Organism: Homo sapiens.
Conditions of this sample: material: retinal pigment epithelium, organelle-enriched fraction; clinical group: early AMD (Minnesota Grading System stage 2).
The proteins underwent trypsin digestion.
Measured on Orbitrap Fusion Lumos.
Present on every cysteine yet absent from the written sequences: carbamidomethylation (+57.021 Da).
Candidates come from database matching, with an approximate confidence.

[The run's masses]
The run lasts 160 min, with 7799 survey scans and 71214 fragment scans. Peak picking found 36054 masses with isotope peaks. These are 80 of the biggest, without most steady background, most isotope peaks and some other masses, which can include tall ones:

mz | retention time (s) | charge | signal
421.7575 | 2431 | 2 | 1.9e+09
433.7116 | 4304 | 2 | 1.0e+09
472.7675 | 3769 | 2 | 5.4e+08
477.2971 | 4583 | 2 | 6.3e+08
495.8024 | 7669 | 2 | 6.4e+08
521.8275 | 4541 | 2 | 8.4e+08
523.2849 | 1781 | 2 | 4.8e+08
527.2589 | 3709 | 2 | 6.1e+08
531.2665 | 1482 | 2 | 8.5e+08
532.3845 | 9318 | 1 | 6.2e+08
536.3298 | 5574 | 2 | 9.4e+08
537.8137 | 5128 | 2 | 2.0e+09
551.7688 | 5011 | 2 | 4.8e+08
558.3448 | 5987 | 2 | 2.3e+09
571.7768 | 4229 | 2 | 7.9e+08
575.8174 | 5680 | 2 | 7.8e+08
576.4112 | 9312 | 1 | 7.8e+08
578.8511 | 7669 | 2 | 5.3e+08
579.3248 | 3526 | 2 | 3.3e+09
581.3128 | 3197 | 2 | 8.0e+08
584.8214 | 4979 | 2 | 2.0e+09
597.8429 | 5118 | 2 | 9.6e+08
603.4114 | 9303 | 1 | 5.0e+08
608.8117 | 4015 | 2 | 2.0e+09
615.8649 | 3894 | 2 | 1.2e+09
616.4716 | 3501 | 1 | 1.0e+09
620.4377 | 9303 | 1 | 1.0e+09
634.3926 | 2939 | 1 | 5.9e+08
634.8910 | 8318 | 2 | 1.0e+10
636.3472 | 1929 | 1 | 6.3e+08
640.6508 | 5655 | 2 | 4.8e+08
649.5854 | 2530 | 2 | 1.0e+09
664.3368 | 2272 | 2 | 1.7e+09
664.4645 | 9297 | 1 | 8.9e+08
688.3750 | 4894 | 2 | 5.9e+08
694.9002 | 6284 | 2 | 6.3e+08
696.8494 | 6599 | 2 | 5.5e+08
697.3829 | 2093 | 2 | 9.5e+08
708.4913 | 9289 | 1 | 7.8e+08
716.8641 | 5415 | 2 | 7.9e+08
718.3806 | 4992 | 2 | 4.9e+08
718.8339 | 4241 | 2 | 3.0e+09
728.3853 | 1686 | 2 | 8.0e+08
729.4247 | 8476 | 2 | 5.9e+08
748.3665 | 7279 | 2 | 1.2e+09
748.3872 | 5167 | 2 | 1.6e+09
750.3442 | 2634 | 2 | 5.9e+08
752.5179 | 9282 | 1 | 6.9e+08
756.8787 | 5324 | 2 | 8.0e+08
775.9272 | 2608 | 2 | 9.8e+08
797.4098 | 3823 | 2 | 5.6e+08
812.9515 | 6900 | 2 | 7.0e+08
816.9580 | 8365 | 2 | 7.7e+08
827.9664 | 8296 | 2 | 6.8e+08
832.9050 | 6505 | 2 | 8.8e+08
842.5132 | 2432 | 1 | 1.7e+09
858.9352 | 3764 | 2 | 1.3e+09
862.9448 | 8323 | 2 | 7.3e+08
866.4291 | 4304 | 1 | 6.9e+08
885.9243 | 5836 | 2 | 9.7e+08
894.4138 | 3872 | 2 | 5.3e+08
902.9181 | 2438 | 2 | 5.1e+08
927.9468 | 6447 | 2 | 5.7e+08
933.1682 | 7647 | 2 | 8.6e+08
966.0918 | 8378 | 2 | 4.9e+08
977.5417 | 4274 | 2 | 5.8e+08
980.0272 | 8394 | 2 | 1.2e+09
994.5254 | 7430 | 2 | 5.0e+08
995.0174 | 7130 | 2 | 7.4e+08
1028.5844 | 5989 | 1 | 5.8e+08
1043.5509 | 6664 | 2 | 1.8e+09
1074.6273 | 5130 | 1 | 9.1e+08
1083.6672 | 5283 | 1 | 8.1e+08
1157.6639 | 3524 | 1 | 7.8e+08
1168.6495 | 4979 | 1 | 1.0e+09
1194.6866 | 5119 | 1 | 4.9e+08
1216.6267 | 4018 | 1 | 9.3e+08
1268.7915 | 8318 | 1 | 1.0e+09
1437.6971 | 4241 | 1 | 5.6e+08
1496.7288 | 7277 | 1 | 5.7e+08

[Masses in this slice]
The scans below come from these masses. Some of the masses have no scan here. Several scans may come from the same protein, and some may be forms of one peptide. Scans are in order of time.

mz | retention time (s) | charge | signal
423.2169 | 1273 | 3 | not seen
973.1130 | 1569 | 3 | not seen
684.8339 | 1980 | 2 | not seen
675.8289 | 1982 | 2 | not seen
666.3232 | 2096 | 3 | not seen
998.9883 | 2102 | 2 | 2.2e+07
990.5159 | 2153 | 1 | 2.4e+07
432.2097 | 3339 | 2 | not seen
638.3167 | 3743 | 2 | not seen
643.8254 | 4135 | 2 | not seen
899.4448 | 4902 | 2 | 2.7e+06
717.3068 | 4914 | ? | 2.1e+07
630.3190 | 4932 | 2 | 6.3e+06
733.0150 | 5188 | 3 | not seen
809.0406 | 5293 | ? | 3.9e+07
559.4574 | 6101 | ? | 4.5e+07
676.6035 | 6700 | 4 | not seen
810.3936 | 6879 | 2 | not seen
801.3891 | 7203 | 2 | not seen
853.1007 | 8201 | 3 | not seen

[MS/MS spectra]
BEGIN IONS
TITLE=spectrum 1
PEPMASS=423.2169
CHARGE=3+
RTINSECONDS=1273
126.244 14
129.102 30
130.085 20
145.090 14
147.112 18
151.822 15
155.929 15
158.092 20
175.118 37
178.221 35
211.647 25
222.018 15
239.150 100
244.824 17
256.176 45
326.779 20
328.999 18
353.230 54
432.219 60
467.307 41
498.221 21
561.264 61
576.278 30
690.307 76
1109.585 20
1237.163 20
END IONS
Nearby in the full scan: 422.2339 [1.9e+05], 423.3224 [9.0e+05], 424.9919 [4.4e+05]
Marked peaks:
m/z 175.118: y1
m/z 432.219: y3
m/z 561.264: y4
m/z 690.307: y5
m/z 256.176: b2
m/z 353.230: b3
m/z 158.092: y1-17
m/z 498.221: y8-17^2
m/z 576.278: y9-17^2
m/z 239.150: b2-17
Proposed peptides:
1) VRPPQEEQER [almost certain, 99%]

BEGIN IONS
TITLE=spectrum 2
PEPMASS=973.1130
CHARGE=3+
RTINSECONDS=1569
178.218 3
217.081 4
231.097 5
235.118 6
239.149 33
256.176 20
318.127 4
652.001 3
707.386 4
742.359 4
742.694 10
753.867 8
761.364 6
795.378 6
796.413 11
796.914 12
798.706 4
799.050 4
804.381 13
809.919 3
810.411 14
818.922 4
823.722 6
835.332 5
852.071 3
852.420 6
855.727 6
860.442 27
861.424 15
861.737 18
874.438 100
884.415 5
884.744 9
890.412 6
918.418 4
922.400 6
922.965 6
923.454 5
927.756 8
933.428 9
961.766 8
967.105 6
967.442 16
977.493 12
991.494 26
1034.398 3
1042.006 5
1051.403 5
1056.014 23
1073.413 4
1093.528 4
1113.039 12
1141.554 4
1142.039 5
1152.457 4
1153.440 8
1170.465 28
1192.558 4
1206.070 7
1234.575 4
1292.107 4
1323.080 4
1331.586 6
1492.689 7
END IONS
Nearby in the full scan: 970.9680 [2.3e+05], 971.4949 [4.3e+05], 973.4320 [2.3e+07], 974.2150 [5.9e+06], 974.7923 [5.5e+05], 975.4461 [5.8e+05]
Marked peaks:
m/z 1073.413: y10
m/z 1170.465: y11
m/z 1331.586: y23^2
m/z 256.176: b2
m/z 707.386: b6
m/z 1093.528: b9
m/z 753.867: b12^2
m/z 810.411: b13^2
m/z 874.438: b14^2
m/z 922.965: b15^2
m/z 991.494: b16^2
m/z 1056.014: b17^2
m/z 1113.039: b18^2
m/z 1141.554: b19^2
m/z 1206.070: b20^2
m/z 1234.575: b21^2
m/z 231.097: y2-18
m/z 318.127: y3-18
m/z 1152.457: y11-18
m/z 1153.440: y11-17
m/z 1323.080: y23-17^2
m/z 239.149: b2-17
m/z 967.105: p-18^3
m/z 967.442: p-17^3
m/z 217.081: internal-SE
m/z 235.118: internal-PH
Proposed peptides:
1) VRPPQEEQEREQLQPHENGEGNSET [almost certain, 99%]

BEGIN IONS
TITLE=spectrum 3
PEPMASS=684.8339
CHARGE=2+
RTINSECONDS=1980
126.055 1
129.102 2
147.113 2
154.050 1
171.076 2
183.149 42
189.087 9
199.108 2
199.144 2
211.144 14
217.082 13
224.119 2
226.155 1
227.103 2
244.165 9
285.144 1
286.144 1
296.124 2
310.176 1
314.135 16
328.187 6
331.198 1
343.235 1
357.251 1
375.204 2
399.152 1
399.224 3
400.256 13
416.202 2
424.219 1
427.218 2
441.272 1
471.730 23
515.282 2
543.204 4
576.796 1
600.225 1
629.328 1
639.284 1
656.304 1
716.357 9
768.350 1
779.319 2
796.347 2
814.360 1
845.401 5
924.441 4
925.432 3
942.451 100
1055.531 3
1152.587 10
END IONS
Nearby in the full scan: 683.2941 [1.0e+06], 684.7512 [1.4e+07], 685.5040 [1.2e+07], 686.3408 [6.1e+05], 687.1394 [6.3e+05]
Marked peaks:
m/z 147.113: y1
m/z 343.235: y3
m/z 400.256: y4
m/z 515.282: y5
m/z 629.328: y6
m/z 716.357: y7
m/z 845.401: y8
m/z 942.451: y9
m/z 471.730: y9^2
m/z 1055.531: y10
m/z 1152.587: y11
m/z 576.796: y11^2
m/z 217.082: b2
m/z 314.135: b3
m/z 427.218: b4
m/z 129.102: y1-18
m/z 924.441: y9-18
m/z 925.432: y9-17
m/z 296.124: b3-18
m/z 189.087: a2
m/z 399.224: a4
m/z 183.149: internal-PI-28
m/z 199.108: internal-EP-28
m/z 211.144: internal-PI
m/z 227.103: internal-EP
m/z 543.204: internal-PESND
m/z 600.225: internal-PESNDG
Proposed peptides:
1) SEPIPESNDGPVK [highly likely, 95%]

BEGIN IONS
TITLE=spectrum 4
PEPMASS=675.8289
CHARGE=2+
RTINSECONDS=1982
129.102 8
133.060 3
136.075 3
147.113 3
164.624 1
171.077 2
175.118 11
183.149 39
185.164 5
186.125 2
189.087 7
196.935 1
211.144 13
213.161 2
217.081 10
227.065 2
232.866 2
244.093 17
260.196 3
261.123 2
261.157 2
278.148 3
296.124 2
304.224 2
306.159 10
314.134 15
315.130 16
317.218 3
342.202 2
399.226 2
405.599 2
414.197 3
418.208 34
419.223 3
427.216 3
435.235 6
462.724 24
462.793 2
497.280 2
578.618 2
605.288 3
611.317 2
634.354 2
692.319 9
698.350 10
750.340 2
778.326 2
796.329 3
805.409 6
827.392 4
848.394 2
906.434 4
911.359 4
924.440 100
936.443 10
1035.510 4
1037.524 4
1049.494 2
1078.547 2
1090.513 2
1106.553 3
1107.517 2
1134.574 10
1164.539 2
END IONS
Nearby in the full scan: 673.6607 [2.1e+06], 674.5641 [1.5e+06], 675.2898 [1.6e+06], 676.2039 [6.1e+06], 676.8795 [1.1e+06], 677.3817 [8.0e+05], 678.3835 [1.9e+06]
Relative to scan 3, this peptide measures about 18.01 Da lighter. Recurring here: scan 3's b2, b3, b4 and y1. Moved by the same mass, divided by the ion's charge: that scan's y6 to 611.317, y7 to 698.350, y8 to 827.392, y9 to 924.440, y9^2 to 462.724.
Marked peaks:
m/z 147.113: y1
m/z 611.317: y6
m/z 306.159: y6^2
m/z 698.350: y7
m/z 827.392: y8
m/z 414.197: y8^2
m/z 924.440: y9
m/z 462.724: y9^2
m/z 1037.524: y10
m/z 1134.574: y11
m/z 217.081: b2
m/z 314.134: b3
m/z 427.216: b4
m/z 129.102: y1-18
m/z 906.434: y9-18
m/z 296.124: b3-18
m/z 189.087: a2
m/z 399.226: a4
m/z 183.149: internal-PI-28
m/z 211.144: internal-PI
Proposed peptides:
1) SEPIPESND(-18.01)GPVK [highly likely, 85%]

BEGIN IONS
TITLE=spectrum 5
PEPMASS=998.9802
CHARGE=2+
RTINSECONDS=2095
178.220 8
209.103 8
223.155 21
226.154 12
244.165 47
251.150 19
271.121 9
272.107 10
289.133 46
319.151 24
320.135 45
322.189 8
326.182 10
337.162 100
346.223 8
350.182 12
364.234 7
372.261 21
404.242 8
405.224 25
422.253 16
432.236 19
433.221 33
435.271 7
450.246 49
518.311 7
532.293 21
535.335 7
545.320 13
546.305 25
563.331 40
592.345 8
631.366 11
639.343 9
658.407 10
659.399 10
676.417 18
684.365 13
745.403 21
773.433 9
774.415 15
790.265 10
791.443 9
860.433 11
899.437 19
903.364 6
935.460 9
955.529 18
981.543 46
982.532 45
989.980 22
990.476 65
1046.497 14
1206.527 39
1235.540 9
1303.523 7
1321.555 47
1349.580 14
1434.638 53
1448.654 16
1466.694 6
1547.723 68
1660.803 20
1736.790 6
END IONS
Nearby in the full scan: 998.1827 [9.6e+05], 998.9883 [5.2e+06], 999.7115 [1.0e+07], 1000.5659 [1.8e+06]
Marked peaks:
m/z 244.165: y2
m/z 372.261: y3
m/z 532.293: y4
m/z 631.366: y5
m/z 745.403: y6
m/z 860.433: y7
m/z 1046.497: y9
m/z 1206.527: y10
m/z 1321.555: y11
m/z 1434.638: y12
m/z 1547.723: y13
m/z 1660.803: y14
m/z 899.437: y15^2
m/z 337.162: b3
m/z 450.246: b4
m/z 563.331: b5
m/z 676.417: b6
m/z 791.443: b7
m/z 226.154: y2-18
m/z 319.151: b3-18
m/z 320.135: b3-17
m/z 432.236: b4-18
m/z 433.221: b4-17
m/z 545.320: b5-18
m/z 546.305: b5-17
m/z 658.407: b6-18
m/z 773.433: b7-18
m/z 774.415: b7-17
m/z 1235.540: b11-17
m/z 1349.580: b12-17
m/z 1448.654: b13-17
m/z 1736.790: b15-17
m/z 422.253: a4
m/z 535.335: a5
m/z 989.980: p-18^2
m/z 990.476: p-17^2
m/z 209.103: internal-AH
m/z 223.155: internal-HI-28
m/z 251.150: internal-HI
m/z 289.133: internal-CK
m/z 322.189: internal-AHI
m/z 364.234: internal-HIL
m/z 435.271: internal-AHIL
Proposed peptides:
1) QAHILLDCGEDNVCKPK [almost certain, 99%]

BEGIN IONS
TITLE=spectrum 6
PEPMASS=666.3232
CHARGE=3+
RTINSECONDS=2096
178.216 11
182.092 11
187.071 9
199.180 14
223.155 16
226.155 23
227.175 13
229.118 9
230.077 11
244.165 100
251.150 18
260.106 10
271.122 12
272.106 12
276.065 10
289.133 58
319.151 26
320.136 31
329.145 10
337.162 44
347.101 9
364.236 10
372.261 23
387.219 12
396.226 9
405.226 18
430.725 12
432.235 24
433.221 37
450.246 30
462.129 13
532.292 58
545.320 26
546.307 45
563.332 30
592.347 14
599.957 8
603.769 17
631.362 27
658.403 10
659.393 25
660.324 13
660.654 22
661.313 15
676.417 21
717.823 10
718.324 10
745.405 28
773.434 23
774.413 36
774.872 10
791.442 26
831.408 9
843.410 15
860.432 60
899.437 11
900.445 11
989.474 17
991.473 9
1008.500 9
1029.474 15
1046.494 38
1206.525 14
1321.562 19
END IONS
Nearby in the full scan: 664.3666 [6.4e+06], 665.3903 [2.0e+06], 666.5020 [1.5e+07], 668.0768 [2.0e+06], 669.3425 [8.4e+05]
Same neutral mass as scan 5, in a different charge state and at about the same time. Shared peaks include scan 5's y4, y5, y6, y7, y9, y10, y11 and y15^2.
Marked peaks:
m/z 244.165: y2
m/z 372.261: y3
m/z 532.292: y4
m/z 631.362: y5
m/z 745.405: y6
m/z 860.432: y7
m/z 989.474: y8
m/z 1046.494: y9
m/z 1206.525: y10
m/z 603.769: y10^2
m/z 1321.562: y11
m/z 717.823: y12^2
m/z 899.437: y15^2
m/z 599.957: y15^3
m/z 337.162: b3
m/z 450.246: b4
m/z 563.332: b5
m/z 676.417: b6
m/z 791.442: b7
m/z 396.226: b7^2
m/z 1008.500: b9
m/z 226.155: y2-18
m/z 843.410: y7-17
m/z 1029.474: y9-17
m/z 182.092: b2-18
m/z 319.151: b3-18
m/z 320.136: b3-17
m/z 432.235: b4-18
m/z 433.221: b4-17
m/z 545.320: b5-18
m/z 546.307: b5-17
m/z 658.403: b6-18
m/z 659.393: b6-17
m/z 773.434: b7-18
m/z 774.413: b7-17
m/z 387.219: b7-18^2
m/z 991.473: b9-17
m/z 660.324: p-18^3
m/z 660.654: p-17^3
m/z 187.071: internal-GE
m/z 199.180: internal-IL-28
m/z 223.155: internal-HI-28
m/z 227.175: internal-IL
m/z 229.118: internal-LD
m/z 230.077: internal-DN
m/z 251.150: internal-HI
m/z 260.106: internal-VC
m/z 276.065: internal-DC
m/z 289.133: internal-CK
m/z 329.145: internal-DNV
m/z 347.101: internal-CGE
m/z 364.236: internal-HIL
m/z 462.129: internal-DCGE
m/z 718.324: y12^2 M+1
Proposed peptides:
1) QAHILLDCGEDNVCKPK [almost certain, 99%]

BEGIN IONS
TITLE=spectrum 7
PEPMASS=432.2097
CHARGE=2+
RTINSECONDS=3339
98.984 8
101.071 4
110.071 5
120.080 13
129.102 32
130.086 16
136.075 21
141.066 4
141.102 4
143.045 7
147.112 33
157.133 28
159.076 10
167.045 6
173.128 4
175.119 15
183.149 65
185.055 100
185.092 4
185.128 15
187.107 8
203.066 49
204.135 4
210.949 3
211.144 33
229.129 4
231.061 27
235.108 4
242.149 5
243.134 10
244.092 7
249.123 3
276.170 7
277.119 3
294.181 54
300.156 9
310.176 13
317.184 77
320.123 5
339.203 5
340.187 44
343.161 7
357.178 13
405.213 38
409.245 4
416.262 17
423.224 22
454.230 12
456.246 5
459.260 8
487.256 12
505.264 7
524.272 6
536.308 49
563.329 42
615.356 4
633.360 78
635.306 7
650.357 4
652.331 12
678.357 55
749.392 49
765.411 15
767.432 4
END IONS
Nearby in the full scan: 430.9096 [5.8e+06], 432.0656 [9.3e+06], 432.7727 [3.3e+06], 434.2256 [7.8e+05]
Marked peaks:
m/z 147.112: y1
m/z 294.181: y2
m/z 423.224: y3
m/z 536.308: y4
m/z 633.360: y5
m/z 317.184: y5^2
m/z 231.061: b2
m/z 129.102: y1-18
m/z 130.086: y1-17
m/z 276.170: y2-18
m/z 405.213: y3-18
m/z 615.356: y5-18
m/z 203.066: a2
m/z 340.187: internal-PLE
m/z 487.256: internal-PLEF
m/z 120.080: imm. F
Proposed peptides:
1) DDPLEFK [almost certain, 99%]

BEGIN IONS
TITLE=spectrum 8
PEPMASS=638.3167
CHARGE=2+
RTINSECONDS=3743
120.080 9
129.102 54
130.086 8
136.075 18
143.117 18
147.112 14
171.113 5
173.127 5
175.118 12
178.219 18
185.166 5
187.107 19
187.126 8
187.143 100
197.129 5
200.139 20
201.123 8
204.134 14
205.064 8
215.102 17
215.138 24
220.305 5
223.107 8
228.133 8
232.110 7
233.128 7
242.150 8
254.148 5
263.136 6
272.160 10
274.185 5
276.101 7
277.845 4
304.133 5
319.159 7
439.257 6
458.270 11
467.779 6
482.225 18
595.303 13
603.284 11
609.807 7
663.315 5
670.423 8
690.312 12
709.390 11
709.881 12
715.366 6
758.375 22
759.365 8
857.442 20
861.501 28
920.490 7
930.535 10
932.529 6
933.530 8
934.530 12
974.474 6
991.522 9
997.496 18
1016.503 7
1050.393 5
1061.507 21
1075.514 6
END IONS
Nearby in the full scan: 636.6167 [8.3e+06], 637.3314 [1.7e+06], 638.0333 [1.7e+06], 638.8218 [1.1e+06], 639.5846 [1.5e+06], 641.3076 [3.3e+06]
Marked peaks:
m/z 147.112: y1
m/z 204.134: y2
m/z 319.159: y3
m/z 482.225: y4
m/z 595.303: y5
m/z 758.375: y6
m/z 857.442: y7
m/z 1061.507: y9
m/z 215.138: b2
m/z 272.160: b3
m/z 129.102: y1-18
m/z 130.086: y1-17
m/z 187.107: y2-17
m/z 997.496: y9-64
m/z 197.129: b2-18
m/z 254.148: b3-18
m/z 663.315: b6-18
m/z 187.143: a2
m/z 143.117: internal-LG-28
m/z 171.113: internal-LG
m/z 205.064: internal-GM(+15.99)
m/z 263.136: internal-VY
m/z 304.133: internal-GM(+15.99)V
m/z 136.075: imm. Y
Proposed peptides:
1) TLGM(+15.99)VYIYDGK [almost certain, 99%]

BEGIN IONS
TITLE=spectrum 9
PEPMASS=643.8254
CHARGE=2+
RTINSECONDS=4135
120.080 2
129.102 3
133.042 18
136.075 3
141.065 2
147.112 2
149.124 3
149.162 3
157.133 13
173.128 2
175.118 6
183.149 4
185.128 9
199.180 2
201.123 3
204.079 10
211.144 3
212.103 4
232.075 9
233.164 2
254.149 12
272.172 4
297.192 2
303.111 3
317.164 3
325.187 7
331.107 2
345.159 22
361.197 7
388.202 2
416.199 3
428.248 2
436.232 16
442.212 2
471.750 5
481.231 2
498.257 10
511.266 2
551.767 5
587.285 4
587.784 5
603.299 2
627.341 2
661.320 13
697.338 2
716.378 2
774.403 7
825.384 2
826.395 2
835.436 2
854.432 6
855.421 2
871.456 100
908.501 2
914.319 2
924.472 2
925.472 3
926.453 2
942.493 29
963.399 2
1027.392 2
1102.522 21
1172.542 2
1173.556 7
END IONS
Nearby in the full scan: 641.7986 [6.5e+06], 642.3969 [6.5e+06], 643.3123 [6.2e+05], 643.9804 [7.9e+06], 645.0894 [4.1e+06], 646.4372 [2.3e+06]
Marked peaks:
m/z 175.118: y1
m/z 361.197: y2
m/z 498.257: y3
m/z 661.320: y4
m/z 774.403: y5
m/z 871.456: y6
m/z 436.232: y6^2
m/z 942.493: y7
m/z 471.750: y7^2
m/z 1102.522: y8
m/z 551.767: y8^2
m/z 1173.556: y9
m/z 587.285: y9^2
m/z 185.128: b2
m/z 345.159: b3
m/z 416.199: b4
m/z 926.453: b8
m/z 481.231: y3-17
m/z 854.432: y6-17
m/z 925.472: y7-17
m/z 157.133: a2
m/z 317.164: a3
m/z 388.202: a4
m/z 183.149: internal-PL-28
m/z 204.079: internal-AC-28
m/z 211.144: internal-PL
m/z 232.075: internal-AC
m/z 303.111: internal-ACA
m/z 442.212: internal-CAPL
m/z 511.266: internal-PLYH
m/z 133.042: imm. C(cam)
m/z 136.075: imm. Y
m/z 587.784: y9^2 M+1
Proposed peptides:
1) LACAPLYHWR [almost certain, 99%]

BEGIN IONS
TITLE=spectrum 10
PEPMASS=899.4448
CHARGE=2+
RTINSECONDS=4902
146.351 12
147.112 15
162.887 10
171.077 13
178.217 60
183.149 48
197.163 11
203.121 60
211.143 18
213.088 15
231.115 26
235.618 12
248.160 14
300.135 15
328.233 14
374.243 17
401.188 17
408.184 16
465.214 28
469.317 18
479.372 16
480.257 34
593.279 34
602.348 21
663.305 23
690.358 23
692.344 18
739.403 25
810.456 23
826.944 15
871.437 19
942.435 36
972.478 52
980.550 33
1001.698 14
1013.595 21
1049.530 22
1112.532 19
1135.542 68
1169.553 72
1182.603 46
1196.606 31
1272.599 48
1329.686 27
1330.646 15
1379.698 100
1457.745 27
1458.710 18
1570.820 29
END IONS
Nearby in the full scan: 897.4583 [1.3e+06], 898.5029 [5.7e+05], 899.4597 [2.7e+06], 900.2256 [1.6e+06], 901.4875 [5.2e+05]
Marked peaks:
m/z 147.112: y1
m/z 248.160: y2
m/z 408.184: y3
m/z 465.214: y4
m/z 593.279: y5
m/z 692.344: y6
m/z 942.435: y8
m/z 1112.532: y10
m/z 1169.553: y11
m/z 1379.698: y13
m/z 690.358: y13^2
m/z 231.115: b2
m/z 300.135: b3-18
m/z 401.188: b4-18
m/z 203.121: a2
Proposed peptides:
1) MVSTPIGGLSYVQGCTK [almost certain, 99%]

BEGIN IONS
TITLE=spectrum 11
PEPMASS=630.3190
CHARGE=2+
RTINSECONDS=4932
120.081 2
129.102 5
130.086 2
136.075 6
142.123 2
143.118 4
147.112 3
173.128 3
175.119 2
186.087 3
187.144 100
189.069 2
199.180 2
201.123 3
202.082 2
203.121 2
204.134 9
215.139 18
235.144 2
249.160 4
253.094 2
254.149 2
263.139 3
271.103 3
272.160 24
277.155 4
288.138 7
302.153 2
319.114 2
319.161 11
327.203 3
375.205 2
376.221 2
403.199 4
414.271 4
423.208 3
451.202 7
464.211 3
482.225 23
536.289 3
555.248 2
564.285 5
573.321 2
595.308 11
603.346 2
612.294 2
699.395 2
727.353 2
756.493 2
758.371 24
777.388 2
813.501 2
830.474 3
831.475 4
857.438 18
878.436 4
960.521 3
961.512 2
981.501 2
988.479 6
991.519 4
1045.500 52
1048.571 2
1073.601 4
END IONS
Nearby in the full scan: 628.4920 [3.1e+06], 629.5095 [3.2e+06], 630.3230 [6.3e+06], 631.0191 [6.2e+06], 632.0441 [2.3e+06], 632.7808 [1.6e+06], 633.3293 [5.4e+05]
Compared with scan 8, this peptide measures about 16.00 Da lighter. The peaks in common include scan 8's b3, y1, y2, y3, y4, y5, y6 and y7. Shifted by that mass: that scan's y9 to 1045.500.
Marked peaks:
m/z 147.112: y1
m/z 204.134: y2
m/z 319.161: y3
m/z 482.225: y4
m/z 595.308: y5
m/z 758.371: y6
m/z 857.438: y7
m/z 988.479: y8
m/z 1045.500: y9
m/z 215.139: b2
m/z 272.160: b3
m/z 403.199: b4
m/z 129.102: y1-18
m/z 130.086: y1-17
m/z 464.211: y4-18
m/z 254.149: b3-18
m/z 187.144: a2
m/z 375.205: a4
m/z 189.069: internal-GM
m/z 235.144: internal-VY-28
m/z 249.160: internal-YI-28
m/z 263.139: internal-VY
m/z 277.155: internal-YI
m/z 288.138: internal-GMV
m/z 302.153: internal-LGM
m/z 376.221: internal-VYI
m/z 451.202: internal-GMVY
m/z 555.248: internal-YIYD
m/z 136.075: imm. Y
Proposed peptides:
1) TLGMVYIYDGK [almost certain, 99%]

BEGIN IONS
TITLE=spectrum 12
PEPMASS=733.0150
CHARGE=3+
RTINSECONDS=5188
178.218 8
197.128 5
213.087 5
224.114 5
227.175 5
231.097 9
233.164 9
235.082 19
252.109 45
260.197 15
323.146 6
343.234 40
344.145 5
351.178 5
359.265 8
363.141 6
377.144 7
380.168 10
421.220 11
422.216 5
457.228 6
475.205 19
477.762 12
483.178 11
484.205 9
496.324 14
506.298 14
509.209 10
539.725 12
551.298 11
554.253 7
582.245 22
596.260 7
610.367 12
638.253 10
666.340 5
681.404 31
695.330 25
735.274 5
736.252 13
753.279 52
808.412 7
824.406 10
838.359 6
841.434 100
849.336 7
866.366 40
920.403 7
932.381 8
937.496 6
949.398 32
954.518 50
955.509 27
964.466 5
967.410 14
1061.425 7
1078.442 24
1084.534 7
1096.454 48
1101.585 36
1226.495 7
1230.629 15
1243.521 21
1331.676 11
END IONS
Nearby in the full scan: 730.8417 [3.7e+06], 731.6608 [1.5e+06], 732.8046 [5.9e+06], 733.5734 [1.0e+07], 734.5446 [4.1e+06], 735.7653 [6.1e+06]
Marked peaks:
m/z 260.197: y2
m/z 359.265: y3
m/z 496.324: y4
m/z 610.367: y5
m/z 681.404: y6
m/z 841.434: y7
m/z 421.220: y7^2
m/z 954.518: y8
m/z 477.762: y8^2
m/z 1101.585: y9
m/z 551.298: y9^2
m/z 1230.629: y10
m/z 1331.676: y11
m/z 666.340: y11^2
m/z 252.109: b2
m/z 380.168: b3
m/z 509.209: b4
m/z 638.253: b5
m/z 753.279: b6
m/z 377.144: b6^2
m/z 866.366: b7
m/z 967.410: b8
m/z 484.205: b8^2
m/z 1096.454: b9
m/z 1243.521: b10
m/z 824.406: y7-17
m/z 937.496: y8-17
m/z 964.466: y16-18^2
m/z 235.082: b2-17
m/z 363.141: b3-17
m/z 735.274: b6-18
m/z 736.252: b6-17
m/z 849.336: b7-17
m/z 949.398: b8-18
m/z 475.205: b8-18^2
m/z 1078.442: b9-18
m/z 539.725: b9-18^2
m/z 1226.495: b10-17
m/z 224.114: a2
m/z 213.087: internal-TE-18
m/z 231.097: internal-TE
m/z 323.146: internal-ANH
m/z 351.178: internal-NHV
m/z 422.216: internal-ANHV
m/z 483.178: internal-CANH
Proposed peptides:
1) NHQEEDLTEFLCANHVLK [almost certain, 98%]

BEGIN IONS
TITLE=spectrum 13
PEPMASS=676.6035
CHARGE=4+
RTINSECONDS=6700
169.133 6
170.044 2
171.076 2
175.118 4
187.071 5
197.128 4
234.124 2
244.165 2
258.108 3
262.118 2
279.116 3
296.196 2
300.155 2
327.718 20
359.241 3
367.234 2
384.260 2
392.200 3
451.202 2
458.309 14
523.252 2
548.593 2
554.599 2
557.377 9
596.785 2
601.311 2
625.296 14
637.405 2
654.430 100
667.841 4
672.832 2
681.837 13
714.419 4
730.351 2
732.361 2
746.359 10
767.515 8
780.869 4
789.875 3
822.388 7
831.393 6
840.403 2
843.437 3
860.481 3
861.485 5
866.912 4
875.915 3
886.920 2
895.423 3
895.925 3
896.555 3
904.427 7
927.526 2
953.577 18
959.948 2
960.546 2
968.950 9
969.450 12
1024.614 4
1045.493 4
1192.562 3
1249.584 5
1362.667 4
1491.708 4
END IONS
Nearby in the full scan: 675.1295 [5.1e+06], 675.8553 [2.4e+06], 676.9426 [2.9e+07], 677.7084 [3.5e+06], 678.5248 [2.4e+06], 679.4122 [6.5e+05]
Marked peaks:
m/z 175.118: y1
m/z 359.241: y3
m/z 458.309: y4
m/z 557.377: y5
m/z 654.430: y6
m/z 327.718: y6^2
m/z 767.515: y7
m/z 384.260: y7^2
m/z 896.555: y8
m/z 953.577: y9
m/z 1024.614: y10
m/z 601.311: b5
m/z 730.351: b6
m/z 843.437: b7
m/z 1045.493: b9
m/z 523.252: b9^2
m/z 1192.562: b10
m/z 596.785: b10^2
m/z 1249.584: b11
m/z 625.296: b11^2
m/z 1362.667: b12
m/z 681.837: b12^2
m/z 1491.708: b13
m/z 746.359: b13^2
m/z 789.875: b14^2
m/z 840.403: b15^2
m/z 875.915: b16^2
m/z 904.427: b17^2
m/z 968.950: b18^2
m/z 637.405: y6-17
m/z 672.832: b12-18^2
m/z 780.869: b14-18^2
m/z 831.393: b15-18^2
m/z 866.912: b16-18^2
m/z 895.423: b17-18^2
m/z 959.948: b18-18^2
m/z 169.133: internal-PV-28
m/z 187.071: internal-GE
m/z 197.128: internal-PV
m/z 258.108: internal-AGE
m/z 296.196: internal-PVV
m/z 300.155: internal-GLE
m/z 367.234: internal-PVVA
m/z 895.925: b17-18^2 M+1
m/z 969.450: b18^2 M+1
Proposed peptides:
1) KTFSHELSDFGLESTAGEIPVVAIR [almost certain, 99%]

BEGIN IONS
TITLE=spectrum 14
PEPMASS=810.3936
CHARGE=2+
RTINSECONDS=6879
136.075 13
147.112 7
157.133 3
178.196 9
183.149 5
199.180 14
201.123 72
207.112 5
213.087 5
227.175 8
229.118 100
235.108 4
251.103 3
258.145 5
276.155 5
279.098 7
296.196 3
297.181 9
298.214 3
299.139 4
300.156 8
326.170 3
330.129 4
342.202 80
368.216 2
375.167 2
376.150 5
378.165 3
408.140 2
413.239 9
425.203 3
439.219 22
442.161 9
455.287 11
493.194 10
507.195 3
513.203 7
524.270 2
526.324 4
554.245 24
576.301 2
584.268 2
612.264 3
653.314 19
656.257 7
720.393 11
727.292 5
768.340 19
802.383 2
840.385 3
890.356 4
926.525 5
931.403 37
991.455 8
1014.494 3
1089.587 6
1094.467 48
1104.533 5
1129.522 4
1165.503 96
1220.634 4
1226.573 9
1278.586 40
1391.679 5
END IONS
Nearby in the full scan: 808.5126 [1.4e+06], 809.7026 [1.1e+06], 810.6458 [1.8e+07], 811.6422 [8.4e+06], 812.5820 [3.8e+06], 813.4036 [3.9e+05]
Marked peaks:
m/z 147.112: y1
m/z 276.155: y2
m/z 439.219: y3
m/z 554.245: y4
m/z 653.314: y5
m/z 768.340: y6
m/z 931.403: y7
m/z 1094.467: y8
m/z 1165.503: y9
m/z 1278.586: y10
m/z 1391.679: y11
m/z 229.118: b2
m/z 342.202: b3
m/z 455.287: b4
m/z 526.324: b5
m/z 258.145: y2-18
m/z 201.123: a2
m/z 199.180: internal-LL-28
m/z 207.112: internal-AY-28
m/z 227.175: internal-LL
m/z 235.108: internal-AY
m/z 251.103: internal-YD-28
m/z 279.098: internal-YD
m/z 298.214: internal-LIA
m/z 330.129: internal-DVD
m/z 378.165: internal-YDV
m/z 408.140: internal-DYE
m/z 442.161: internal-YYD
m/z 493.194: internal-YDVD
m/z 136.075: imm. Y
Proposed peptides:
1) DLLIAYYDVDYEK [almost certain, 99%]

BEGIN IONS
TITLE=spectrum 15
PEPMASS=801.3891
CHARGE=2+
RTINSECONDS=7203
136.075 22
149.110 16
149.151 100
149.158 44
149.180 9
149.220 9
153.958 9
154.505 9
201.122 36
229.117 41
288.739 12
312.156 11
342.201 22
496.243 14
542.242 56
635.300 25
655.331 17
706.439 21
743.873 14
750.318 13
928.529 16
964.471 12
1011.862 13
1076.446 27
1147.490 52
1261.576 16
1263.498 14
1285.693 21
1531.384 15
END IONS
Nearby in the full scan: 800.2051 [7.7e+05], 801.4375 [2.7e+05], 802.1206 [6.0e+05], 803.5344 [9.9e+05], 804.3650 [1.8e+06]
Against scan 14, the neutral mass is about 18.01 Da lighter. The peaks in common include that scan's b2 and b3. Moved by the same mass: scan 14's y5 to 635.300, y8 to 1076.446, y9 to 1147.490.
Marked peaks:
m/z 635.300: y5
m/z 1076.446: y8
m/z 1147.490: y9
m/z 743.873: y12^2
m/z 229.117: b2
m/z 342.201: b3
m/z 201.122: a2
m/z 136.075: imm. Y
Proposed peptides:
1) DLLIAYYDVD(-18.01)YEK [more likely than not, 70%]
2) DLLIAYYDVDYE(-18.01)K [less likely, 10%]
Positional isomers that this scan does not fully resolve.

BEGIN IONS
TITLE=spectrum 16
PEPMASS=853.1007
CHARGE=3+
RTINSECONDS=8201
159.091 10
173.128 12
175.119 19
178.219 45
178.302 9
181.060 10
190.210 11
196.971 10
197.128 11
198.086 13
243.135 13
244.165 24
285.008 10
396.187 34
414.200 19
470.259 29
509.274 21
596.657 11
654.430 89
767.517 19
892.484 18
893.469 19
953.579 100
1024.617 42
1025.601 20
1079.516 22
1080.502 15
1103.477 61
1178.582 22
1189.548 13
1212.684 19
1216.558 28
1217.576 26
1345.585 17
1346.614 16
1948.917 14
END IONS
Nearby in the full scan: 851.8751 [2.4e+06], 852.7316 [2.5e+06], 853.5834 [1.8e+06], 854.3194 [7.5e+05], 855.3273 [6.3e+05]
Marked peaks:
m/z 175.119: y1
m/z 654.430: y6
m/z 767.517: y7
m/z 953.579: y9
m/z 1024.617: y10
m/z 1212.684: y12
m/z 1103.477: b10
m/z 1216.558: b11
m/z 1345.585: b12
m/z 197.128: internal-PV
m/z 243.135: internal-EL
Proposed peptides:
1) TFSHELSD(-18.01)FGLESTAGEIPVVAIR [less likely, 15%]
2) T(-18.01)FSHELSDFGLESTAGEIPVVAIR [less likely, 5%]
3) TFSHELS(-18.01)DFGLESTAGEIPVVAIR [less likely, 5%]
4) TFS(-18.01)HELSDFGLESTAGEIPVVAIR [less likely, 5%]
Positional isomers that this scan does not fully resolve.

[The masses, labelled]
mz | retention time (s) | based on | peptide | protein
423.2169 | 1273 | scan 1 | VRPPQEEQER | ITGAV
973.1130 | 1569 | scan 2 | VRPPQEEQEREQLQPHENGEGNSET | ITGAV
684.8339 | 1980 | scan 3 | SEPIPESNDGPVK | PDIA3
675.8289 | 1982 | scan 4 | SEPIPESND(-18.01)GPVK | PDIA3
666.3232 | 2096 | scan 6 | QAHILLDCGEDNVCKPK | ITGAV
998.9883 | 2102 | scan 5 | QAHILLDCGEDNVCKPK | ITGAV
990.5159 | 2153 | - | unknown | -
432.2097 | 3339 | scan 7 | DDPLEFK | ITGAV
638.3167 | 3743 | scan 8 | TLGM(+15.99)VYIYDGK | ITGAV
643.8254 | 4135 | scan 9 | LACAPLYHWR | ITGAV
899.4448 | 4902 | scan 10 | MVSTPIGGLSYVQGCTK | ACSF2
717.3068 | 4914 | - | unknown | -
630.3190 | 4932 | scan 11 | TLGMVYIYDGK | ITGAV
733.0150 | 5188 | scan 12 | NHQEEDLTEFLCANHVLK | CNPY3
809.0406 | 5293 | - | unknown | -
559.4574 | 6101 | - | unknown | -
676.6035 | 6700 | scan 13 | KTFSHELSDFGLESTAGEIPVVAIR | PDIA3
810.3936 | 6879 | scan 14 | DLLIAYYDVDYEK | PDIA3
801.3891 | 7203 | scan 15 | DLLIAYYDVD(-18.01)YEK (site uncertain) | PDIA3
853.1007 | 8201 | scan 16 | TFSHELSD(-18.01)FGLESTAGEIPVVAIR (only a guess) | PDIA3, if the peptide is right

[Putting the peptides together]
- Scans 1, 2, 5, 6, 7, 8, 9 and 11: 6 peptides of Integrin alpha-V (ITGAV, P06756). These scans cover residues 113-119, 136-145, 279-289, 619-635 and 1024-1048 of its 1048 residues.
- Scans 3, 4, 13, 14 and 15: 3 peptides of Protein disulfide-isomerase A3 (PDIA3, P30101). These scans cover residues 259-271, 305-329 and 367-379 of its 505 residues. Scan 16 may belong here too.